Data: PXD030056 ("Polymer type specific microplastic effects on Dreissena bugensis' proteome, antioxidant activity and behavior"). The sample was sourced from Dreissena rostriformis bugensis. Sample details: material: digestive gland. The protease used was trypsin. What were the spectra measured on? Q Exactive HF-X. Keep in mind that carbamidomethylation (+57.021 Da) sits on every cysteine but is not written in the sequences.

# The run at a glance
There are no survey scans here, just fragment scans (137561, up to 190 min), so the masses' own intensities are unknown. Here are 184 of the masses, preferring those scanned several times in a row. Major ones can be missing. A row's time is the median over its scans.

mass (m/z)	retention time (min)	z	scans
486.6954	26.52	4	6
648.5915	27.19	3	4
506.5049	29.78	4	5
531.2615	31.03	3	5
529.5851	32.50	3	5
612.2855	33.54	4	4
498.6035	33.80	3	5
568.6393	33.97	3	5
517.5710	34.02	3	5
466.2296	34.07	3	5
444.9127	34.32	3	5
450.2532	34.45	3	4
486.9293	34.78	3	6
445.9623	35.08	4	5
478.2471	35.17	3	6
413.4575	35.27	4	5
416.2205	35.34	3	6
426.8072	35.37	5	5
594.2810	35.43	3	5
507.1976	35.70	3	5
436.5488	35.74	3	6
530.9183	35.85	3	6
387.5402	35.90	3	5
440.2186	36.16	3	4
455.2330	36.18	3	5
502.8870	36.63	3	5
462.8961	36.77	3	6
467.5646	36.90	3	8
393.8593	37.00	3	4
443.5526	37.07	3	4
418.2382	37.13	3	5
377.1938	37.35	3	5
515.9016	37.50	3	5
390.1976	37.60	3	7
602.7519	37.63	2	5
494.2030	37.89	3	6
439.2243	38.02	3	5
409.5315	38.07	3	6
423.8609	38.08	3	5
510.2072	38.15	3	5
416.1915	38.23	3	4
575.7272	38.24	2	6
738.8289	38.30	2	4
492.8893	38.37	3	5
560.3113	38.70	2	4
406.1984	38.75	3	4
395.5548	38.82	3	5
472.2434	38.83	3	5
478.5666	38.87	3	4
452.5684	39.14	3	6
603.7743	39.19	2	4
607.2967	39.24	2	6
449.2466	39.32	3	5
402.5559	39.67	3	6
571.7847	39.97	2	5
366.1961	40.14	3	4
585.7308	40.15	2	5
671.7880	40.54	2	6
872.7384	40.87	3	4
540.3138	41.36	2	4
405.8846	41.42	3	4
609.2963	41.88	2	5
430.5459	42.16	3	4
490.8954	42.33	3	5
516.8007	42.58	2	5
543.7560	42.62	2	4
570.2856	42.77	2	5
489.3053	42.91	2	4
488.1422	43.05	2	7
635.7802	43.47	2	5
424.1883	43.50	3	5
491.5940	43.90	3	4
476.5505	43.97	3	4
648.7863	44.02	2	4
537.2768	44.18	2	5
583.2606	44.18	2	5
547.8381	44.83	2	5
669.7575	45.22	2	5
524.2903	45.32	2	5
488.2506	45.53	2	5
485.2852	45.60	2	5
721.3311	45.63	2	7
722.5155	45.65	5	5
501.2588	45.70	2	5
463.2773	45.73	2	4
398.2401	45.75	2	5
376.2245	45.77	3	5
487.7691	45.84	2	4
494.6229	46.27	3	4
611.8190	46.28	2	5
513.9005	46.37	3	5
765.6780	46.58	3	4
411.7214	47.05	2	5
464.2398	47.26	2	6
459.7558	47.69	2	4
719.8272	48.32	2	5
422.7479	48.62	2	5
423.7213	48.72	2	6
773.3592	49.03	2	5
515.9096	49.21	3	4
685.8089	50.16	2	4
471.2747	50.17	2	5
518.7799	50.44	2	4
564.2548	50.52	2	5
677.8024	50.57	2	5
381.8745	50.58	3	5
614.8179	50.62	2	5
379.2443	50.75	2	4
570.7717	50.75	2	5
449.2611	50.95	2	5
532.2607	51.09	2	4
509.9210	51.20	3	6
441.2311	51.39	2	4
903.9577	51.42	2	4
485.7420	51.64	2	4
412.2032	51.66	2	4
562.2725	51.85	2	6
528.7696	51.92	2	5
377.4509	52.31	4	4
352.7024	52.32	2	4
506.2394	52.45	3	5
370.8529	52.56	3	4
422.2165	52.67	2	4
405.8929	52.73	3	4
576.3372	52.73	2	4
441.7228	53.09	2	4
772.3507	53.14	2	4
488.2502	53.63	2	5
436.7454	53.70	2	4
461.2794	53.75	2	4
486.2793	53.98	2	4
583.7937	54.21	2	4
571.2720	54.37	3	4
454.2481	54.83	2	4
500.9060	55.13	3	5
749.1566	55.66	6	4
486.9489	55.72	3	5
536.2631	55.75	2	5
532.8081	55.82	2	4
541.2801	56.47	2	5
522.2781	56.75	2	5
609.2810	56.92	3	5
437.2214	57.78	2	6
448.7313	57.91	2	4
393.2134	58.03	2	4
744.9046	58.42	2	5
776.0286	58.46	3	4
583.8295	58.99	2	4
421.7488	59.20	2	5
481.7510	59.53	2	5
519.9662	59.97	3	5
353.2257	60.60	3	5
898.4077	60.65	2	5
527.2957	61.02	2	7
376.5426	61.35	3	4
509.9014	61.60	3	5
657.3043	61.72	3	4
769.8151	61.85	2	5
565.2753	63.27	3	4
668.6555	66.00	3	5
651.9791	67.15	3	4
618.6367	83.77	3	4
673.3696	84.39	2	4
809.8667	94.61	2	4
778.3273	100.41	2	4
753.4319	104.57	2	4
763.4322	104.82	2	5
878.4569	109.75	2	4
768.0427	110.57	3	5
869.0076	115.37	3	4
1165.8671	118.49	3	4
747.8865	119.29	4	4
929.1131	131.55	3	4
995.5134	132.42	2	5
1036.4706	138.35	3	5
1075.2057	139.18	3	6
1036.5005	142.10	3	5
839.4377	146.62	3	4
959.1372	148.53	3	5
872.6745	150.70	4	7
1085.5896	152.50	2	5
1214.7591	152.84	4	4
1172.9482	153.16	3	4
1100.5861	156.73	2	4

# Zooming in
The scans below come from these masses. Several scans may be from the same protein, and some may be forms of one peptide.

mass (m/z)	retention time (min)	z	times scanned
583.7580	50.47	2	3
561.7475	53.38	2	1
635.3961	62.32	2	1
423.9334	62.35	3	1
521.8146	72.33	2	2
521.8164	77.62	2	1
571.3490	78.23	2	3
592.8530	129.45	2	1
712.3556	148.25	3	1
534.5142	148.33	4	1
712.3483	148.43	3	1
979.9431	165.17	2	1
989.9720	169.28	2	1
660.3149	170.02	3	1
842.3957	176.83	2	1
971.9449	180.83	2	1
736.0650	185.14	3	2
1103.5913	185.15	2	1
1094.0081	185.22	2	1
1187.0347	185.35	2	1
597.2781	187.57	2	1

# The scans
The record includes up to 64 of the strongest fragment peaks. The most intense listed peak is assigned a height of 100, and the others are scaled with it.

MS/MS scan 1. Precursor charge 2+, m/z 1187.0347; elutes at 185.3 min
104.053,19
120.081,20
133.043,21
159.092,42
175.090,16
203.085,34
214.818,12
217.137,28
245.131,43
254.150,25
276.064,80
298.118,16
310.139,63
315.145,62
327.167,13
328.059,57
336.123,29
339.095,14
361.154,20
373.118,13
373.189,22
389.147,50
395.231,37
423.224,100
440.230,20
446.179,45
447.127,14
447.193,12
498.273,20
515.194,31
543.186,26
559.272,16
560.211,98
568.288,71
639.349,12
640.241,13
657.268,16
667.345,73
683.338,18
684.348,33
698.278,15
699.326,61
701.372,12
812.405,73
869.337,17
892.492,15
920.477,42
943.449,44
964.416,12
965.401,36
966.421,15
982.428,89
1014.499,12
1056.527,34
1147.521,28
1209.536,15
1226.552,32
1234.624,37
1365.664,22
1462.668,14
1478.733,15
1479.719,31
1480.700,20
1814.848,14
Hits:
1. CDIGNPPDIPFPGVWQMIMAD, probability 99%
From: NodB homology domain-containing protein (DPMN_078222, A0A9D3YNE7, Dreissena polymorpha)
Matched peaks: y_3+ (336.123), y_10+ (1147.521), b_2+ (276.064), b_3+ (389.147), b_4+ (446.179), b_5+ (560.211), b_6+ (657.268), b_8+ (869.337), b_9+ (982.428), b_11+ (1226.552), b_14+ (1479.719), b_5-NH3+ (543.186), b_6-NH3+ (640.241), b_9-H2O+ (964.416), b_9-NH3+ (965.401), b_11-NH3+ (1209.536), b_14-NH3+ (1462.668), a_1+ (133.043), a_3+ (361.154), internal PGV (254.150), internal PPD (310.139), internal QMI (373.189), internal PPDI (423.224), internal PGVW (440.230), internal PFPGV (498.273), internal WQMI (559.272), internal PGVWQ (568.288), internal PPDIPF (667.345), internal PFPGVW (684.348), internal PGVWQM (699.326), imm M (104.053), imm F (120.081), imm W (159.092)

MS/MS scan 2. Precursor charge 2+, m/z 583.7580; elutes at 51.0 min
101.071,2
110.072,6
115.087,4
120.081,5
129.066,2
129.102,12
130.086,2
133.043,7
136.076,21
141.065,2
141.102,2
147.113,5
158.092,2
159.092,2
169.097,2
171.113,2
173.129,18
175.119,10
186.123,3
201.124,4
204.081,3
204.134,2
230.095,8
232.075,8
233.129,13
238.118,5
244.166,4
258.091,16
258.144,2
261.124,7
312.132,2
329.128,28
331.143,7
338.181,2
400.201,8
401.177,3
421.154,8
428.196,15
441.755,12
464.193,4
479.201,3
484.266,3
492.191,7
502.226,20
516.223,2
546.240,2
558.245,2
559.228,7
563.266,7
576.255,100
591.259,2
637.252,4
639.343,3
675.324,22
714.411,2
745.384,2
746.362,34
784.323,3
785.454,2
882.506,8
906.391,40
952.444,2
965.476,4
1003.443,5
Hits: unidentified

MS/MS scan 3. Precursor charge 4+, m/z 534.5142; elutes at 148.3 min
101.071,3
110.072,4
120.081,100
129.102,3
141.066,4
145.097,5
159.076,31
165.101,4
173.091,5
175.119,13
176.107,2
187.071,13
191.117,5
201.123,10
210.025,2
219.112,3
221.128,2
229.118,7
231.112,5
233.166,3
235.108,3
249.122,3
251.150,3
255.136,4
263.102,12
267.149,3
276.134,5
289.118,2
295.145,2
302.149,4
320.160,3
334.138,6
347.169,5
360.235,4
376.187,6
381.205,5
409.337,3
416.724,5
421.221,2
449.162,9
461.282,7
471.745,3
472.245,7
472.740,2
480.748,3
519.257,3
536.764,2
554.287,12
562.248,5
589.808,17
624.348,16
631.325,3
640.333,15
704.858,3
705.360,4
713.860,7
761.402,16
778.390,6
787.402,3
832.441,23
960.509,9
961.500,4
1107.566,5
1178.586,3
Hits:
1. DAFDLFFTAFQAHYTGKR, probability 99%
From: NodB homology domain-containing protein (DPMN_078222, A0A9D3YNE7, Dreissena polymorpha)
Matched peaks: y_1+ (175.119), y_3+ (360.235), y_4+ (461.282), y_5+ (624.348), y_6+ (761.402), y_6++ (381.205), y_7+ (832.441), y_7++ (416.724), y_8+ (960.509), y_8++ (480.748), y_9+ (1107.566), y_9++ (554.287), y_10+ (1178.586), y_10++ (589.808), y_11++ (640.333), y_12++ (713.860), y_13++ (787.402), b_2+ (187.071), b_3+ (334.138), b_4+ (449.162), b_5+ (562.248), y_8-H2O++ (471.745), y_8-NH3++ (472.245), y_11-H2O++ (631.325), y_12-H2O++ (704.858), y_12-NH3++ (705.360), y_13-H2O++ (778.390), a_2+ (159.076), internal TA-CO (145.097), internal TA (173.091), internal AF-CO (191.117), internal DL-CO (201.123), internal AF (219.112), internal FT-CO (221.128), internal DL (229.118), internal FT-H2O (231.112), internal FD-CO (235.108), internal FT (249.122), internal FD (263.102), internal FF-CO (267.149), internal FQ (276.134), internal FF (295.145), internal FTA-H2O (302.149), internal FTA (320.160), internal AFQ (347.169), internal FDL (376.187), imm Q (101.071), imm H (110.072), imm F (120.081)

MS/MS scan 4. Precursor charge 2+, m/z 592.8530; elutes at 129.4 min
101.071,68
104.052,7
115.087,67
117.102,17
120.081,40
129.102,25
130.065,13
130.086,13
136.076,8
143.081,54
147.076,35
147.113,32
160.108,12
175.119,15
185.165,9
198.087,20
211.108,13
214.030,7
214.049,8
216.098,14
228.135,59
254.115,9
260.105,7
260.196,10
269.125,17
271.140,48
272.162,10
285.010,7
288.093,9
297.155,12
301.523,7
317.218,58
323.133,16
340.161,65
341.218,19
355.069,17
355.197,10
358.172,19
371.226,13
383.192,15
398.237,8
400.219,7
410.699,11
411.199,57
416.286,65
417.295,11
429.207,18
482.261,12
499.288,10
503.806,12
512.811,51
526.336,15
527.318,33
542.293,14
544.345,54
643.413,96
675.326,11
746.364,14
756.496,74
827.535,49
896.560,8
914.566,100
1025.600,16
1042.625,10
Hits:
1. [Carbamyl]-VQSALVQVGLK, probability 90%
From: NodB homology domain-containing protein (DPMN_078222, A0A9D3YNE7, Dreissena polymorpha)
Matched peaks: y_1+ (147.113), y_2+ (260.196), y_3+ (317.218), y_4+ (416.286), y_5+ (544.345), y_6+ (643.413), y_7+ (756.496), y_8+ (827.535), y_9+ (914.566), y_10+ (1042.625), b_1+ (143.081), b_2+ (271.140), b_3+ (358.172), b_4+ (429.207), b_5+ (542.293), y_1-H2O+ (129.102), y_1-NH3+ (130.086), y_5-NH3+ (527.318), y_9-H2O+ (896.560), y_10-NH3+ (1025.600), y_10-H2O++ (512.811), b_2-NH3+ (254.115), b_3-H2O+ (340.161), b_4-H2O+ (411.199), a_1+ (115.087), internal QS-H2O (198.087), internal QS (216.098), internal VQ (228.135), internal SAL (272.162), internal LVQ (341.218), internal SALV (371.226), internal QVGL (398.237), internal QSAL (400.219), imm Q (101.071)

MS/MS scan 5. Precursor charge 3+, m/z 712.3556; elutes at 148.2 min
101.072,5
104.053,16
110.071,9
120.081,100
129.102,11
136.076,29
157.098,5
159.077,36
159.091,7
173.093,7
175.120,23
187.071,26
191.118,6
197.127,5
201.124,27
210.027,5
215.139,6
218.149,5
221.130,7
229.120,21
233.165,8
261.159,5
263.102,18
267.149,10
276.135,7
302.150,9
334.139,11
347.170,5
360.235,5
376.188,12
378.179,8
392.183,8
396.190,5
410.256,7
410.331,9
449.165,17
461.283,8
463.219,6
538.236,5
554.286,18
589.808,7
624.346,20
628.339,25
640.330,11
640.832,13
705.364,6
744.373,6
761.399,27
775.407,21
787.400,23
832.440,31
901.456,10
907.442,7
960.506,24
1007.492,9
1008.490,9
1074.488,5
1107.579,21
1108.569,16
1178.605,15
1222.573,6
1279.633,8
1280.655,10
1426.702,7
Same neutral mass as scan 3, in a different charge state and at about the same time. The peaks in common include that scan's y_7+, y_8+, y_9+, y_9++, y_10+, y_10++, y_11++ and y_13++.
Hits:
1. DAFDLFFTAFQAHYTGKR, probability 90%
From: NodB homology domain-containing protein (DPMN_078222, A0A9D3YNE7, Dreissena polymorpha)
Matched peaks: y_1+ (175.120), y_3+ (360.235), y_4+ (461.283), y_5+ (624.346), y_6+ (761.399), y_7+ (832.440), y_8+ (960.506), y_9+ (1107.579), y_9++ (554.286), y_10+ (1178.605), y_10++ (589.808), y_11+ (1279.633), y_11++ (640.330), y_12+ (1426.702), y_13++ (787.400), y_15++ (901.456), b_2+ (187.071), b_3+ (334.139), b_4+ (449.165), y_6-NH3+ (744.373), a_2+ (159.077), internal TA (173.093), internal DL-CO (201.124), internal DL (229.120), internal LF-CO (233.165), internal LF (261.159), internal FD (263.102), internal FQ (276.135), internal AFQ (347.170), internal FDL (376.188), internal FFT-H2O (378.179), internal FFT (396.190), imm Q (101.072), imm H (110.071), imm F (120.081), imm Y (136.076), y_11++ isotope (640.832)

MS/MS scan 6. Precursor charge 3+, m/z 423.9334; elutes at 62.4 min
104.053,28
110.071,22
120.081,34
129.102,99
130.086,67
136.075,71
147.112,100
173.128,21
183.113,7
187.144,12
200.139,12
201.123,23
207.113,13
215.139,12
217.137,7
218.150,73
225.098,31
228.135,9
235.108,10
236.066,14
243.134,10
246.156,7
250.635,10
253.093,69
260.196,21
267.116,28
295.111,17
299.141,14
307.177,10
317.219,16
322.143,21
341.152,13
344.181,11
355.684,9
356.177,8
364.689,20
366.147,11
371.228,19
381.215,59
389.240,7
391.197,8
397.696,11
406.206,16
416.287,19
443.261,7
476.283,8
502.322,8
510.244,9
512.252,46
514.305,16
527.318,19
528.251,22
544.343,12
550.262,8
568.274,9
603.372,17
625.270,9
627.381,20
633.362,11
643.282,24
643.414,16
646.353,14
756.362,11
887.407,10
Compared with scan 4, this peptide measures about 85.09 Da heavier. Recurring here: that scan's y_1+, y_2+, y_3+, y_4+, y_5+ and y_6+. Shifted by that mass: that scan's b_3+ to 443.261 (b_4+ here), b_4+ to 514.305 (b_5+ here), b_5+ to 627.381 (b_6+ here).
Hits:
1. KVQSALVQVGLK, probability 99%
From: NodB homology domain-containing protein (DPMN_078222, A0A9D3YNE7, Dreissena polymorpha)
Matched peaks: y_1+ (147.112), y_2+ (260.196), y_3+ (317.219), y_4+ (416.287), y_5+ (544.343), y_6+ (643.414), b_4+ (443.261), b_5+ (514.305), b_6+ (627.381), y_1-H2O+ (129.102), y_1-NH3+ (130.086), y_5-NH3+ (527.318), internal SALV (371.228)
Probable second peptide in the scan: LSHETVTIELK (3+, m/z 423.91): b_2+ (201.123), y_3+ (389.240), y_4+ (502.322), b_5+ (568.274), y_5+ (603.372)

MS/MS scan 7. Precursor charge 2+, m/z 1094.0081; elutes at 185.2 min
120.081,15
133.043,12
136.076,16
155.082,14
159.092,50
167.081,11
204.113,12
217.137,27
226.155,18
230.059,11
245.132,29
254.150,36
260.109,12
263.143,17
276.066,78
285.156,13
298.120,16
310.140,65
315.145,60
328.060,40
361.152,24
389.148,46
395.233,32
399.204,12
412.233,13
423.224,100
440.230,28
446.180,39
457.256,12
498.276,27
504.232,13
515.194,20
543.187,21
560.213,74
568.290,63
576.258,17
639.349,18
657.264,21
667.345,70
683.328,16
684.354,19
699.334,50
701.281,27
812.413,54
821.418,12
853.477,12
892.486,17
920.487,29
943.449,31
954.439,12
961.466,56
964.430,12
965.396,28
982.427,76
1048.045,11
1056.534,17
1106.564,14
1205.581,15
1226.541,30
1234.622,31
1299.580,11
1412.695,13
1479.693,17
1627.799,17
Against scan 1, the neutral mass is about 186.05 Da lighter. Recurring here: that scan's b_2+, b_3+, b_5+, b_6+, b_9+, b_11+ and b_14+. Shifted by that mass: scan 1's y_10+ to 961.466 (y_8+ here).
Hits:
1. CDIGNPPDIPFPGVWQMIM, probability 90%
From: NodB homology domain-containing protein (DPMN_078222, A0A9D3YNE7, Dreissena polymorpha)
Matched peaks: y_2+ (263.143), y_8+ (961.466), y_10+ (1205.581), y_14+ (1627.799), b_2+ (276.066), b_3+ (389.148), b_5+ (560.213), b_6+ (657.264), b_9+ (982.427), b_11+ (1226.541), b_14+ (1479.693), y_2-H2O+ (245.132), y_4-H2O+ (504.232), b_5-NH3+ (543.187), b_9-H2O+ (964.430), b_9-NH3+ (965.396), a_1+ (133.043), a_3+ (361.152), a_9+ (954.439), internal PGV (254.150), internal IGN (285.156), internal PPD (310.140), internal PFPG (399.204), internal PPDI (423.224), internal PGVW (440.230), internal PGVWQ (568.290), internal PPDIPF (667.345), internal PFPGVW (684.354), imm F (120.081), imm W (159.092)

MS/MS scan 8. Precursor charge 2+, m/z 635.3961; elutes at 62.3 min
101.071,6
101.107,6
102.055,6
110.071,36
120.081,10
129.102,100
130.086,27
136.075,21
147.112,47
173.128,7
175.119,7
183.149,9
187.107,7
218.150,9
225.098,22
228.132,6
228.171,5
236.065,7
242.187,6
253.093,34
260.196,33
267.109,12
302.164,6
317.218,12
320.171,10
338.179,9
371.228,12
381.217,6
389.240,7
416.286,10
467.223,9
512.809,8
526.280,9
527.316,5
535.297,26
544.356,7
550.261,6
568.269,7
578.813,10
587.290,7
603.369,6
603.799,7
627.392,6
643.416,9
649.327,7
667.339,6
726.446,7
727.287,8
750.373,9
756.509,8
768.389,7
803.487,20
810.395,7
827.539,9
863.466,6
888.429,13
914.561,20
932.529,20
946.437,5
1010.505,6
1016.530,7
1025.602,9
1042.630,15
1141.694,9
Same neutral mass as scan 6, at another charge and at about the same time. The peaks in common include scan 6's b_6+, y_1+, y_2+, y_3+, y_4+ and y_6+.
Hits:
1. KVQSALVQVGLK, probability 99%
From: NodB homology domain-containing protein (DPMN_078222, A0A9D3YNE7, Dreissena polymorpha)
Matched peaks: y_1+ (147.112), y_2+ (260.196), y_3+ (317.218), y_4+ (416.286), y_6+ (643.416), y_7+ (756.509), y_8+ (827.539), y_9+ (914.561), y_10+ (1042.630), y_11+ (1141.694), b_2+ (228.171), b_6+ (627.392), b_7+ (726.446), y_1-H2O+ (129.102), y_1-NH3+ (130.086), y_2-H2O+ (242.187), y_5-NH3+ (527.316), y_10-NH3+ (1025.602), y_10-H2O++ (512.809), a_1+ (101.107), internal SALV (371.228), imm Q (101.071)
Probable second peptide in the scan: LSHETVTIELK (2+, m/z 635.35): y_3+ (389.240), b_4+ (467.223), b_5+ (568.269), y_5+ (603.369), b_6+ (667.339), b_7+ (768.389), y_7+ (803.487), y_8+ (932.529)

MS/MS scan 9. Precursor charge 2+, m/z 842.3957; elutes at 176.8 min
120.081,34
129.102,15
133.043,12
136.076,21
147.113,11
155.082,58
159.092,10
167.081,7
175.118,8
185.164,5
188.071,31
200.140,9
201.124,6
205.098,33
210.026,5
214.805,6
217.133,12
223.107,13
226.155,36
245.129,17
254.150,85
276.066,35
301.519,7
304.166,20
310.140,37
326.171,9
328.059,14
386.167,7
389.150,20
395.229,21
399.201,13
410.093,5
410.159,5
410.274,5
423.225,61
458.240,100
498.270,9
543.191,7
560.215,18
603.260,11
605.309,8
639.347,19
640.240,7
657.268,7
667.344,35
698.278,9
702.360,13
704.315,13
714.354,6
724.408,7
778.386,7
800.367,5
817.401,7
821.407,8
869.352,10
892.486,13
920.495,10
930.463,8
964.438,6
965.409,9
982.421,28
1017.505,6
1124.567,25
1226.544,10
Relative to scan 7, the neutral mass is about 503.22 Da lighter. Recurring here: that scan's b_2+, b_3+, b_5+, b_6+, b_9+ and b_11+. Moved by the same mass: scan 7's y_8+ to 458.240 (y_4+ here), y_10+ to 702.360 (y_6+ here), y_14+ to 1124.567 (y_10+ here).
Hits:
1. CDIGNPPDIPFPGVW, probability 99%
From: NodB homology domain-containing protein (DPMN_078222, A0A9D3YNE7, Dreissena polymorpha)
Matched peaks: y_1+ (205.098), y_2+ (304.166), y_4+ (458.240), y_5+ (605.309), y_6+ (702.360), y_8+ (930.463), y_10+ (1124.567), b_2+ (276.066), b_3+ (389.150), b_5+ (560.215), b_6+ (657.268), b_8+ (869.352), b_9+ (982.421), b_11+ (1226.544), b_5-NH3+ (543.191), b_6-NH3+ (640.240), b_9-NH3+ (965.409), a_1+ (133.043), internal PGV (254.150), internal PPD (310.140), internal PDI (326.171), internal PFPG (399.201), internal PPDI (423.225), internal PFPGV (498.270), internal PPDIPF (667.344), imm F (120.081), imm W (159.092)

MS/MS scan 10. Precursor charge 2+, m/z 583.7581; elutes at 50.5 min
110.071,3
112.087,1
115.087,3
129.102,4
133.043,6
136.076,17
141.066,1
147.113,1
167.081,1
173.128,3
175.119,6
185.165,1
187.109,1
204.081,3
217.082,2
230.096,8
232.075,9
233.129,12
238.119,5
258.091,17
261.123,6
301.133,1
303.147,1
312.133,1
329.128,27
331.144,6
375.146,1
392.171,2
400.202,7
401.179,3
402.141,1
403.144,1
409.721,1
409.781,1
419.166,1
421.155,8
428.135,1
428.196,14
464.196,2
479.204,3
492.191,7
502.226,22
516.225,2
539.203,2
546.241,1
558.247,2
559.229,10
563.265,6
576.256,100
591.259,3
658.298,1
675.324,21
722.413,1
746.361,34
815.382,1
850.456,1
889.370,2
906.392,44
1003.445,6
Hits: unknown

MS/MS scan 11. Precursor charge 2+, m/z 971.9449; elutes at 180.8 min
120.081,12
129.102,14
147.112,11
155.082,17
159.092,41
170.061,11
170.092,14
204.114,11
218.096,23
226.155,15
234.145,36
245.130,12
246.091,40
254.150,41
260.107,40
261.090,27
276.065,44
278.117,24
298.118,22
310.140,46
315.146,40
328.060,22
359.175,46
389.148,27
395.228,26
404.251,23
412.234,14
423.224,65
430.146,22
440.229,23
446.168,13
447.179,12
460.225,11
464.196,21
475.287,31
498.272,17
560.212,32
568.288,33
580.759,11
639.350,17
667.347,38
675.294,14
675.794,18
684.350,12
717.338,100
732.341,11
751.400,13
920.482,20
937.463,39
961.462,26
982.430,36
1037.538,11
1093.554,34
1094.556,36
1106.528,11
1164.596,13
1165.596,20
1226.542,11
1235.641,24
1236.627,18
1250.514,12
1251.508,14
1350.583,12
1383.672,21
Compared with scan 7, the neutral mass is about 244.13 Da lighter. Shared peaks include scan 7's b_2+, b_3+, b_5+, b_9+ and b_11+. Shifted by that mass: scan 7's y_8+ to 717.338 (y_6+ here), y_10+ to 961.462 (y_8+ here), y_14+ to 1383.672 (y_12+ here).
Hits:
1. CDIGNPPDIPFPGVWQM, probability 99%
From: NodB homology domain-containing protein (DPMN_078222, A0A9D3YNE7, Dreissena polymorpha)
Matched peaks: y_2+ (278.117), y_3+ (464.196), y_6+ (717.338), y_8+ (961.462), y_12+ (1383.672), b_2+ (276.065), b_3+ (389.148), b_4+ (446.168), b_5+ (560.212), b_9+ (982.430), b_11+ (1226.542), y_2-H2O+ (260.107), y_2-NH3+ (261.090), internal PGV (254.150), internal PPD (310.140), internal PPDI (423.224), internal PGVW (440.229), internal PFPGV (498.272), internal PGVWQ (568.288), internal PPDIPF (667.347), internal PFPGVW (684.350), imm F (120.081), imm W (159.092)

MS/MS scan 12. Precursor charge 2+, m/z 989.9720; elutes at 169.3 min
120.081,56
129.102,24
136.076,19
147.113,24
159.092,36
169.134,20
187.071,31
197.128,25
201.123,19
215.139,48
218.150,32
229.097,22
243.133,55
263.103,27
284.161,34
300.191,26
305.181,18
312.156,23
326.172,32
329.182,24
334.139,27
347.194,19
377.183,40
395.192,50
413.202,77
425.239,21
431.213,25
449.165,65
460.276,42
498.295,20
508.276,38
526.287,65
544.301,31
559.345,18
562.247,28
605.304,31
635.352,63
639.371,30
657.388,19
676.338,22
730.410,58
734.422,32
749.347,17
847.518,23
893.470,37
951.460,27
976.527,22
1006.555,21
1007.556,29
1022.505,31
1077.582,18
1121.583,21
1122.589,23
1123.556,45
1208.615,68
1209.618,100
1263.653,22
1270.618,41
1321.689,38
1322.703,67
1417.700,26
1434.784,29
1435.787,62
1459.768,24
Against scan 3, this peptide measures about 156.10 Da lighter. Recurring here: scan 3's b_2+, b_3+, b_4+ and b_5+. Moved by the same mass: that scan's y_4+ to 305.181 (y_3+ here), y_6+ to 605.304 (y_5+ here), y_7+ to 676.338 (y_6+ here), y_9+ to 951.460 (y_8+ here), y_10+ to 1022.505 (y_9+ here).
Hits:
1. DAFDLFFTAFQAHYTGK, probability 99%
From: NodB homology domain-containing protein (DPMN_078222, A0A9D3YNE7, Dreissena polymorpha)
Matched peaks: y_1+ (147.113), y_3+ (305.181), y_5+ (605.304), y_6+ (676.338), y_8+ (951.460), y_9+ (1022.505), y_10+ (1123.556), y_11+ (1270.618), y_12+ (1417.700), b_2+ (187.071), b_3+ (334.139), b_4+ (449.165), b_5+ (562.247), y_1-H2O+ (129.102), imm F (120.081), imm Y (136.076)
Probable second peptide in the scan: ELTSILISDLYGNVLEAK (2+, m/z 989.55): y_2+ (218.150), b_2+ (243.133), y_3+ (347.194), b_4+ (431.213), y_4+ (460.276), b_5+ (544.301), y_5+ (559.345), y_7+ (730.410), y_8+ (893.470), y_9+ (1006.555), y_10+ (1121.583), y_11+ (1208.615), y_12+ (1321.689), y_13+ (1434.784)

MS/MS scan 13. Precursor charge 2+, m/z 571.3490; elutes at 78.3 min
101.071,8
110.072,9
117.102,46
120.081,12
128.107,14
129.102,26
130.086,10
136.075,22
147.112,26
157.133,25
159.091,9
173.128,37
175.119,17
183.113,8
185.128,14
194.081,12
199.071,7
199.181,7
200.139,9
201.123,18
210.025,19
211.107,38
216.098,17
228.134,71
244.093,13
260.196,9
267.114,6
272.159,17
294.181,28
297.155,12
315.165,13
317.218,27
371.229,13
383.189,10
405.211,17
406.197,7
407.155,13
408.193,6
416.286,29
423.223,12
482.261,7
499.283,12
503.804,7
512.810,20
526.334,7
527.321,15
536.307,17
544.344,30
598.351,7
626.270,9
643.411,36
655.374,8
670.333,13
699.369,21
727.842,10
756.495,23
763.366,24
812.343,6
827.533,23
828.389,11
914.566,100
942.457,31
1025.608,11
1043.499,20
Relative to scan 4, the neutral mass is about 43.01 Da lighter. Shared peaks include scan 4's y_2+, y_3+, y_4+, y_5+, y_6+, y_7+, y_8+ and y_9+. Shifted by that mass: scan 4's b_2+ to 228.134, b_3+ to 315.165, b_5+ to 499.283.
Hits:
1. VQSALVQVGLK, probability 99%
From: NodB homology domain-containing protein (DPMN_078222, A0A9D3YNE7, Dreissena polymorpha)
Matched peaks: y_1+ (147.112), y_2+ (260.196), y_3+ (317.218), y_4+ (416.286), y_5+ (544.344), y_6+ (643.411), y_7+ (756.495), y_8+ (827.533), y_9+ (914.566), b_2+ (228.134), b_3+ (315.165), b_5+ (499.283), b_6+ (598.351), y_1-H2O+ (129.102), y_1-NH3+ (130.086), y_5-NH3+ (527.321), y_10-H2O++ (512.810), b_2-NH3+ (211.107), b_3-H2O+ (297.155), b_5-NH3+ (482.261), a_2+ (200.139), internal AL-CO (157.133), internal AL (185.128), internal QS (216.098), internal SAL (272.159), internal SALV (371.229), imm Q (101.071)

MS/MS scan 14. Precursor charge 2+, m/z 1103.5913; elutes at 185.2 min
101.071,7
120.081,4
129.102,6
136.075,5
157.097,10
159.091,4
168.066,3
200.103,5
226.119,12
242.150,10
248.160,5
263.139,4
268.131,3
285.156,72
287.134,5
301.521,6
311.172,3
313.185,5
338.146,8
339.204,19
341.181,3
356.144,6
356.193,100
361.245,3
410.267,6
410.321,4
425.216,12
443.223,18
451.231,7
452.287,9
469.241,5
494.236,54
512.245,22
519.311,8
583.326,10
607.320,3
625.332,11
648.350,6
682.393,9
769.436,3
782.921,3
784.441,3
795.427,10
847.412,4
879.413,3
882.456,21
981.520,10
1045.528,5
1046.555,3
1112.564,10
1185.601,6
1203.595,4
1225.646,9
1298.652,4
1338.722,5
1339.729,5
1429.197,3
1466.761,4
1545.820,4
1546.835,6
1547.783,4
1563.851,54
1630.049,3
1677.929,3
Hits:
1. LQASSIPQIIM[Oxidation]VNFEGTITK, probability 90%
From: NodB homology domain-containing protein (DPMN_078222, A0A9D3YNE7, Dreissena polymorpha)
Matched peaks: y_2+ (248.160), y_3+ (361.245), y_5+ (519.311), y_6+ (648.350), y_7+ (795.427), b_2+ (242.150), b_3+ (313.185), y_1-H2O+ (129.102), b_5-H2O+ (469.241), imm Q (101.071), imm F (120.081)

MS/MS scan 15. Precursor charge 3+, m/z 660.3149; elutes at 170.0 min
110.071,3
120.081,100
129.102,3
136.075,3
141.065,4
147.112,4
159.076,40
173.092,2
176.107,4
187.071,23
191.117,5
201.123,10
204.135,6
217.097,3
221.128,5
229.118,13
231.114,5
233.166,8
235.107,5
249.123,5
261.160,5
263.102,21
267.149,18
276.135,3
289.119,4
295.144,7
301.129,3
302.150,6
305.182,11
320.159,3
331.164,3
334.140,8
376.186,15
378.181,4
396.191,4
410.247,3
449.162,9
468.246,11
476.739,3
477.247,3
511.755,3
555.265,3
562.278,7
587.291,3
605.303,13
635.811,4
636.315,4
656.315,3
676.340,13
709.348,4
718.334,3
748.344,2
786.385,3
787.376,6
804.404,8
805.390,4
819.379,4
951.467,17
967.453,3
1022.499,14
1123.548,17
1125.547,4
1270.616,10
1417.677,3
Same neutral mass as scan 12, in a different charge state. Recurring here: that scan's y_3+, y_5+, y_6+, y_8+, y_9+, y_10+, y_11+ and y_12+.
Hits:
1. DAFDLFFTAFQAHYTGK, probability 99%
From: NodB homology domain-containing protein (DPMN_078222, A0A9D3YNE7, Dreissena polymorpha)
Matched peaks: y_1+ (147.112), y_2+ (204.135), y_3+ (305.182), y_4+ (468.246), y_5+ (605.303), y_6+ (676.340), y_7+ (804.404), y_8+ (951.467), y_9+ (1022.499), y_9++ (511.755), y_10+ (1123.548), y_10++ (562.278), y_11+ (1270.616), y_11++ (635.811), y_12+ (1417.677), y_12++ (709.348), b_2+ (187.071), b_3+ (334.140), b_4+ (449.162), y_1-H2O+ (129.102), y_5-H2O+ (587.291), y_7-H2O+ (786.385), y_7-NH3+ (787.376), a_2+ (159.076), internal TA (173.092), internal DL-CO (201.123), internal FT-CO (221.128), internal DL (229.118), internal FT-H2O (231.114), internal LF-CO (233.166), internal FD-CO (235.107), internal FT (249.123), internal LF (261.160), internal FD (263.102), internal FF-CO (267.149), internal FQ (276.135), internal FF (295.144), internal HY (301.129), internal FTA-H2O (302.150), internal FTA (320.159), internal FDL (376.186), internal FFT-H2O (378.181), internal FFT (396.191), imm H (110.071), imm F (120.081), imm Y (136.075), y_11++ isotope (636.315)

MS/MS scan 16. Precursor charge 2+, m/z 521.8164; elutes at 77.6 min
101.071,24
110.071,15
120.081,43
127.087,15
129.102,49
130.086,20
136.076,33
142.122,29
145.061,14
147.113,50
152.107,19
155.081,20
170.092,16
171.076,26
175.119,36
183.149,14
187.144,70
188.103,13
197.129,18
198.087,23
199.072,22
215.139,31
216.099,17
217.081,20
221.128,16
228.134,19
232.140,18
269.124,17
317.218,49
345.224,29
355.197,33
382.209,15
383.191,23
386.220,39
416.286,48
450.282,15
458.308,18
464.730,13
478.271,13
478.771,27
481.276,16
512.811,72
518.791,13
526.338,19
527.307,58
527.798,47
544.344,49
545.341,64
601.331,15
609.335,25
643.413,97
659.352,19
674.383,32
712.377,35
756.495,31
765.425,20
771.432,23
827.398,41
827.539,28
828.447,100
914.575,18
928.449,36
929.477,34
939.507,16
Against scan 13, the neutral mass is about 99.07 Da lighter. Recurring here: that scan's y_1+, y_3+, y_4+, y_5+, y_6+, y_7+, y_8+ and y_9+. Shifted by that mass: that scan's b_3+ to 216.099 (b_2+ here).
Hits:
1. QSALVQVGLK, probability 99%
From: NodB homology domain-containing protein (DPMN_078222, A0A9D3YNE7, Dreissena polymorpha)
Matched peaks: y_1+ (147.113), y_3+ (317.218), y_4+ (416.286), y_5+ (544.344), y_6+ (643.413), y_7+ (756.495), y_8+ (827.539), y_9+ (914.575), b_2+ (216.099), y_1-H2O+ (129.102), y_1-NH3+ (130.086), b_2-H2O+ (198.087), b_2-NH3+ (199.072), b_3-H2O+ (269.124), b_4-H2O+ (382.209), b_4-NH3+ (383.191), b_5-H2O+ (481.276), b_6-H2O+ (609.335), b_8-H2O+ (765.425), a_1+ (101.071), a_2+ (188.103), precursor-H2O++ (512.811)

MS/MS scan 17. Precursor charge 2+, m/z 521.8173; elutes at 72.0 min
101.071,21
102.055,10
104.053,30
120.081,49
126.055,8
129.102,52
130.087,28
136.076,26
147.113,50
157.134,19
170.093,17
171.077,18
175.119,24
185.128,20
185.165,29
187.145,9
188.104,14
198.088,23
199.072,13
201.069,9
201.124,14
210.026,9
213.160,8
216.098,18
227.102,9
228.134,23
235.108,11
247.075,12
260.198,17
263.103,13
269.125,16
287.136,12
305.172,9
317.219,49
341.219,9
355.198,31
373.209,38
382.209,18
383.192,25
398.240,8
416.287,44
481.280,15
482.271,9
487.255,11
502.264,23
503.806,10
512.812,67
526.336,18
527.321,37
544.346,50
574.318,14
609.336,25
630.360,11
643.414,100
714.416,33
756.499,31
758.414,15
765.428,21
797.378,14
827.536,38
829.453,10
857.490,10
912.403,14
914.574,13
The same precursor as scan 16, but 6 min earlier. The peaks in common include scan 16's y_1+, y_3+, y_4+, y_5+, y_6+, y_7+, y_8+ and y_9+.
Hits:
1. QSALVQVGLK, probability 99%
From: NodB homology domain-containing protein (DPMN_078222, A0A9D3YNE7, Dreissena polymorpha)
Matched peaks: y_1+ (147.113), y_2+ (260.198), y_3+ (317.219), y_4+ (416.287), y_5+ (544.346), y_6+ (643.414), y_7+ (756.499), y_8+ (827.536), y_9+ (914.574), b_2+ (216.098), b_3+ (287.136), y_1-H2O+ (129.102), y_1-NH3+ (130.087), y_5-NH3+ (527.321), b_2-H2O+ (198.088), b_2-NH3+ (199.072), b_3-H2O+ (269.125), b_4-H2O+ (382.209), b_4-NH3+ (383.192), b_5-H2O+ (481.280), b_6-H2O+ (609.336), b_8-H2O+ (765.428), a_1+ (101.071), a_2+ (188.104), precursor-H2O++ (512.812), internal AL-CO (157.134), internal AL (185.128), internal LV-CO (185.165), internal LV (213.160), internal VQ (228.134), internal LVQ (341.219), internal QVGL (398.240)

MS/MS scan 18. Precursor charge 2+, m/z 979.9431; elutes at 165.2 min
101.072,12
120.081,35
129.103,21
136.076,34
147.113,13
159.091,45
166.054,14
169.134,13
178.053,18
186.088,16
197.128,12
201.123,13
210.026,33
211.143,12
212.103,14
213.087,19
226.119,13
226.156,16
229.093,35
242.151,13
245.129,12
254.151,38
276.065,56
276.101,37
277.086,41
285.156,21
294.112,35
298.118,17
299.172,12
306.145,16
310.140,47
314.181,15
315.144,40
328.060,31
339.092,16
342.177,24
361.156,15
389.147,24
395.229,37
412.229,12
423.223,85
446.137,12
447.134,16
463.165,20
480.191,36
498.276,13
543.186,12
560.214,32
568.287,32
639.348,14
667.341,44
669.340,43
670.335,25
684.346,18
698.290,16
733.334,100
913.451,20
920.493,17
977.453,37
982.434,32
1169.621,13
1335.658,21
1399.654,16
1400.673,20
Relative to scan 11, this peptide measures about 16.00 Da heavier. Shared peaks include scan 11's b_2+, b_3+, b_5+ and b_9+. Moved by the same mass: scan 11's y_2+ to 294.112, y_3+ to 480.191, y_6+ to 733.334, y_8+ to 977.453.
Hits:
1. CDIGNPPDIPFPGVWQM[Oxidation], probability 99%
From: NodB homology domain-containing protein (DPMN_078222, A0A9D3YNE7, Dreissena polymorpha)
Matched peaks: y_1+ (166.054), y_2+ (294.112), y_3+ (480.191), y_6+ (733.334), y_8+ (977.453), b_2+ (276.065), b_3+ (389.147), b_5+ (560.214), b_9+ (982.434), y_2-H2O+ (276.101), y_2-NH3+ (277.086), y_3-NH3+ (463.165), y_6-CH4SO+ (669.340), y_8-CH4SO+ (913.451), b_5-NH3+ (543.186), a_3+ (361.156), internal PGV (254.151), internal IGN (285.156), internal PPD (310.140), internal PPDI (423.223), internal PGVWQ (568.287), internal PPDIPF (667.341), internal PFPGVW (684.346), imm Q (101.072), imm F (120.081), imm W (159.091)

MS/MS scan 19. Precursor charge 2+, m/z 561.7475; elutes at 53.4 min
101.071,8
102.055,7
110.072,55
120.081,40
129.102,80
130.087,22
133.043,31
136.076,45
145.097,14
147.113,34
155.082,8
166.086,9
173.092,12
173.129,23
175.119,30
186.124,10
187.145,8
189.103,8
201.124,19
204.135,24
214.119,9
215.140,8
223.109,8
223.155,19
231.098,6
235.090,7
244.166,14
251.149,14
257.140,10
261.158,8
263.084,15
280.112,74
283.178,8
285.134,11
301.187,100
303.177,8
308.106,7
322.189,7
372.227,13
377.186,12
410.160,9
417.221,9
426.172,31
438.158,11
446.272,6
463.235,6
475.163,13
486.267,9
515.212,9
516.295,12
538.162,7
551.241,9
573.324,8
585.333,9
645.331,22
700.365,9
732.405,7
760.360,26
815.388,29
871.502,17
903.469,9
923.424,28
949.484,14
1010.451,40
Hits:
1. CFDDVNAPGK, probability 99%
From: NodB homology domain-containing protein (DPMN_078222, A0A9D3YNE7, Dreissena polymorpha)
Matched peaks: y_1+ (147.113), y_2+ (204.135), y_3+ (301.187), y_4+ (372.227), y_5+ (486.267), y_6+ (585.333), y_7+ (700.365), y_8+ (815.388), b_2+ (308.106), b_4+ (538.162), y_1-H2O+ (129.102), y_1-NH3+ (130.087), y_2-H2O+ (186.124), y_3-H2O+ (283.178), a_1+ (133.043), a_2+ (280.112), imm F (120.081)

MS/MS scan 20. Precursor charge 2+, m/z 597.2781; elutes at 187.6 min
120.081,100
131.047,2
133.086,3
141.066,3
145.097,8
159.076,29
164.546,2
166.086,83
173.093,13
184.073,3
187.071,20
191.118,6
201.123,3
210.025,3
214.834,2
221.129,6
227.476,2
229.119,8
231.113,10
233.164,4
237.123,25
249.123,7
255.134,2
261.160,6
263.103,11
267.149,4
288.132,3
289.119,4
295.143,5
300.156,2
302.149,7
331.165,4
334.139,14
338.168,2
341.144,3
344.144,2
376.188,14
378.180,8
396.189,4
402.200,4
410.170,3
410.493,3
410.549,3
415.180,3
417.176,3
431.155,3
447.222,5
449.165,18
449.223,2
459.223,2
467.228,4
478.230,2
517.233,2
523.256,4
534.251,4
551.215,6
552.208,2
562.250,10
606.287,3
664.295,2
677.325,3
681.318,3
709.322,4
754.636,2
Against scan 15, this peptide measures about 785.38 Da lighter. Shared peaks include that scan's b_2+, b_3+ and b_4+. Moved by the same mass: that scan's y_8+ to 166.086 (y_1+ here), y_9+ to 237.123 (y_2+ here), y_10+ to 338.168 (y_3+ here).
Hits:
1. DAFDLFFTAF, probability 99%
From: NodB homology domain-containing protein (DPMN_078222, A0A9D3YNE7, Dreissena polymorpha)
Matched peaks: y_1+ (166.086), y_2+ (237.123), y_3+ (338.168), b_2+ (187.071), b_3+ (334.139), b_4+ (449.165), b_5+ (562.250), b_6+ (709.322), y_4-H2O+ (467.228), b_4-H2O+ (431.155), a_2+ (159.076), a_5+ (534.251), a_6+ (681.318), internal TA-CO (145.097), internal TA (173.093), internal DL-CO (201.123), internal FT-CO (221.129), internal DL (229.119), internal FT-H2O (231.113), internal LF-CO (233.164), internal FT (249.123), internal LF (261.160), internal FD (263.103), internal FF-CO (267.149), internal FF (295.143), internal FDL (376.188), internal FFT-H2O (378.180), internal FFT (396.189), internal AFDL (447.222), internal FDLF (523.256), imm F (120.081)

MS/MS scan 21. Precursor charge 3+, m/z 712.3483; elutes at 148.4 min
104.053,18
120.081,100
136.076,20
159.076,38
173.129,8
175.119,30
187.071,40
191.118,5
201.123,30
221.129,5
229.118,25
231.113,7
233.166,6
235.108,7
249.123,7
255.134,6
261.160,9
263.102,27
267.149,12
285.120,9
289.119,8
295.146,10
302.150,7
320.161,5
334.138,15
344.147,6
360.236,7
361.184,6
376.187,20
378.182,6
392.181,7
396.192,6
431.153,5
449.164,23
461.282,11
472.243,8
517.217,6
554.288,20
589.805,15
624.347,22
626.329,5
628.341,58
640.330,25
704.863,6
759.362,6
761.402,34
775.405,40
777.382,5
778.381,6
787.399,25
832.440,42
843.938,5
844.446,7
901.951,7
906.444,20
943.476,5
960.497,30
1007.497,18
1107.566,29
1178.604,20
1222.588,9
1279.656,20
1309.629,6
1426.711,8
The same neutral mass as scan 3, at another charge and at about the same time. Shared peaks include that scan's y_7+, y_8+, y_9+, y_9++, y_10+, y_10++, y_11++ and y_13++.
Hits:
1. DAFDLFFTAFQAHYTGKR, probability 99%
From: NodB homology domain-containing protein (DPMN_078222, A0A9D3YNE7, Dreissena polymorpha)
Matched peaks: y_1+ (175.119), y_3+ (360.236), y_4+ (461.282), y_5+ (624.347), y_6+ (761.402), y_7+ (832.440), y_8+ (960.497), y_9+ (1107.566), y_9++ (554.288), y_10+ (1178.604), y_10++ (589.805), y_11+ (1279.656), y_11++ (640.330), y_12+ (1426.711), y_13++ (787.399), y_14++ (843.938), b_2+ (187.071), b_3+ (334.138), b_4+ (449.164), y_8-NH3+ (943.476), y_8-NH3++ (472.243), y_12-H2O++ (704.863), b_4-H2O+ (431.153), a_2+ (159.076), internal DL-CO (201.123), internal FT-CO (221.129), internal DL (229.118), internal FT-H2O (231.113), internal LF-CO (233.166), internal FD-CO (235.108), internal FT (249.123), internal LF (261.160), internal FD (263.102), internal FTA-H2O (302.150), internal FTA (320.161), internal FDL (376.187), internal FFT-H2O (378.182), internal FFT (396.192), imm F (120.081), imm Y (136.076), y_14++ isotope (844.446)

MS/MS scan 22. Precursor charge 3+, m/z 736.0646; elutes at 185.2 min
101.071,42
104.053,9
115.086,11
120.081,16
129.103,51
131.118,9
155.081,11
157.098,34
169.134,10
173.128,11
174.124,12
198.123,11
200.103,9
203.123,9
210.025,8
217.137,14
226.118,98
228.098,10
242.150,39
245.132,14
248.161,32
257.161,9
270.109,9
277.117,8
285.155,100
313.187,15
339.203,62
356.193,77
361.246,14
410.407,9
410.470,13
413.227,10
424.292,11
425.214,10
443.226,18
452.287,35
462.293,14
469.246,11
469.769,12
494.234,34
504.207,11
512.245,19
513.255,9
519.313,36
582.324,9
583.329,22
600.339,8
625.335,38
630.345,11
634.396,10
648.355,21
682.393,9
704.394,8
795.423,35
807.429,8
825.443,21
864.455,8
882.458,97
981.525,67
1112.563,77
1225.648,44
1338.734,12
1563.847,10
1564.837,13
Same neutral mass as scan 14, in a different charge state and at about the same time. Recurring here: scan 14's b_2+, b_3+, y_2+, y_3+, y_5+, y_6+ and y_7+.
Hits:
1. LQASSIPQIIM[Oxidation]VNFEGTITK, probability 99%
From: NodB homology domain-containing protein (DPMN_078222, A0A9D3YNE7, Dreissena polymorpha)
Matched peaks: y_2+ (248.161), y_3+ (361.246), y_4+ (462.293), y_5+ (519.313), y_6+ (648.355), y_7+ (795.423), b_2+ (242.150), b_3+ (313.187), b_6+ (600.339), b_8+ (825.443), y_1-H2O+ (129.103), y_6-H2O+ (630.345), b_5-H2O+ (469.246), b_6-H2O+ (582.324), b_8-H2O+ (807.429), imm Q (101.071), imm M (104.053), imm F (120.081)

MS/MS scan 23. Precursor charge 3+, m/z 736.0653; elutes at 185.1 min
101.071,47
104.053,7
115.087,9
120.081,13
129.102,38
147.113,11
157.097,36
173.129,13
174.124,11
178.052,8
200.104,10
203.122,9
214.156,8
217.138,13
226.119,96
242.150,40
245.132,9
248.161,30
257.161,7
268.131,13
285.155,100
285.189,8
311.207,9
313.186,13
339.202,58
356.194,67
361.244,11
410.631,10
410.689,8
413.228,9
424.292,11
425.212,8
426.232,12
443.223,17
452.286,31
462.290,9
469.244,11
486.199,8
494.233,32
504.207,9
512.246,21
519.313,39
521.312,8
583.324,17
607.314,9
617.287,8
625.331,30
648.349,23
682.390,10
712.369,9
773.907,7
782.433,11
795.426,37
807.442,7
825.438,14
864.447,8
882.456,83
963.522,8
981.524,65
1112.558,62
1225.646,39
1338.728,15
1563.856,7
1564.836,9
The same precursor as scan 22 and at about the same time. Recurring here: scan 22's b_3+, b_8+, y_2+, y_3+, y_4+, y_5+, y_6+ and y_7+.
Hits:
1. LQASSIPQIIM[Oxidation]VNFEGTITK, probability 99%
From: NodB homology domain-containing protein (DPMN_078222, A0A9D3YNE7, Dreissena polymorpha)
Matched peaks: y_1+ (147.113), y_2+ (248.161), y_3+ (361.244), y_4+ (462.290), y_5+ (519.313), y_6+ (648.349), y_7+ (795.426), b_2+ (242.150), b_3+ (313.186), b_8+ (825.438), y_1-H2O+ (129.102), b_5-H2O+ (469.244), b_8-H2O+ (807.442), a_2+ (214.156), a_3+ (285.189), imm Q (101.071), imm M (104.053), imm F (120.081)

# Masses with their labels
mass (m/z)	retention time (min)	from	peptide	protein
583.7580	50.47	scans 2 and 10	unknown	-
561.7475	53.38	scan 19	CFDDVNAPGK	NodB homology domain-containing protein (A0A9D3YNE7)
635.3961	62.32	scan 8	KVQSALVQVGLK	NodB homology domain-containing protein (A0A9D3YNE7)
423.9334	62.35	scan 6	KVQSALVQVGLK	NodB homology domain-containing protein (A0A9D3YNE7)
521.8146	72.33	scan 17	QSALVQVGLK	NodB homology domain-containing protein (A0A9D3YNE7)
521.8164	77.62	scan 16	QSALVQVGLK	NodB homology domain-containing protein (A0A9D3YNE7)
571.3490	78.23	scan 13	VQSALVQVGLK	NodB homology domain-containing protein (A0A9D3YNE7)
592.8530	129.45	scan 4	[Carbamyl]-VQSALVQVGLK	NodB homology domain-containing protein (A0A9D3YNE7)
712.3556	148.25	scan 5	DAFDLFFTAFQAHYTGKR	NodB homology domain-containing protein (A0A9D3YNE7)
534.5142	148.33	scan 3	DAFDLFFTAFQAHYTGKR	NodB homology domain-containing protein (A0A9D3YNE7)
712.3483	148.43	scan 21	DAFDLFFTAFQAHYTGKR	NodB homology domain-containing protein (A0A9D3YNE7)
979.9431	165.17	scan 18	CDIGNPPDIPFPGVWQM[Oxidation]	NodB homology domain-containing protein (A0A9D3YNE7)
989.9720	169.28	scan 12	DAFDLFFTAFQAHYTGK	NodB homology domain-containing protein (A0A9D3YNE7)
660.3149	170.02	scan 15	DAFDLFFTAFQAHYTGK	NodB homology domain-containing protein (A0A9D3YNE7)
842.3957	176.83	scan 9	CDIGNPPDIPFPGVW	NodB homology domain-containing protein (A0A9D3YNE7)
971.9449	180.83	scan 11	CDIGNPPDIPFPGVWQM	NodB homology domain-containing protein (A0A9D3YNE7)
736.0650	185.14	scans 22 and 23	LQASSIPQIIM[Oxidation]VNFEGTITK	NodB homology domain-containing protein (A0A9D3YNE7)
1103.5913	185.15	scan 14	LQASSIPQIIM[Oxidation]VNFEGTITK	NodB homology domain-containing protein (A0A9D3YNE7)
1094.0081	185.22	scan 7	CDIGNPPDIPFPGVWQMIM	NodB homology domain-containing protein (A0A9D3YNE7)
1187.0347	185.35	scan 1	CDIGNPPDIPFPGVWQMIMAD	NodB homology domain-containing protein (A0A9D3YNE7)
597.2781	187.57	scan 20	DAFDLFFTAF	NodB homology domain-containing protein (A0A9D3YNE7)

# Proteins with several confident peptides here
- Scans 1, 3, 4, 5, 6, 7, 8, 9, 11, 12, 13, 14, 15, 16, 17, 18, 19, 20, 21, 22 and 23: 12 peptides of NodB homology domain-containing protein (DPMN_078222, A0A9D3YNE7, Dreissena polymorpha). These scans cover residues 32-61, 129-140, 199-219 and 244-261 of its 327 residues.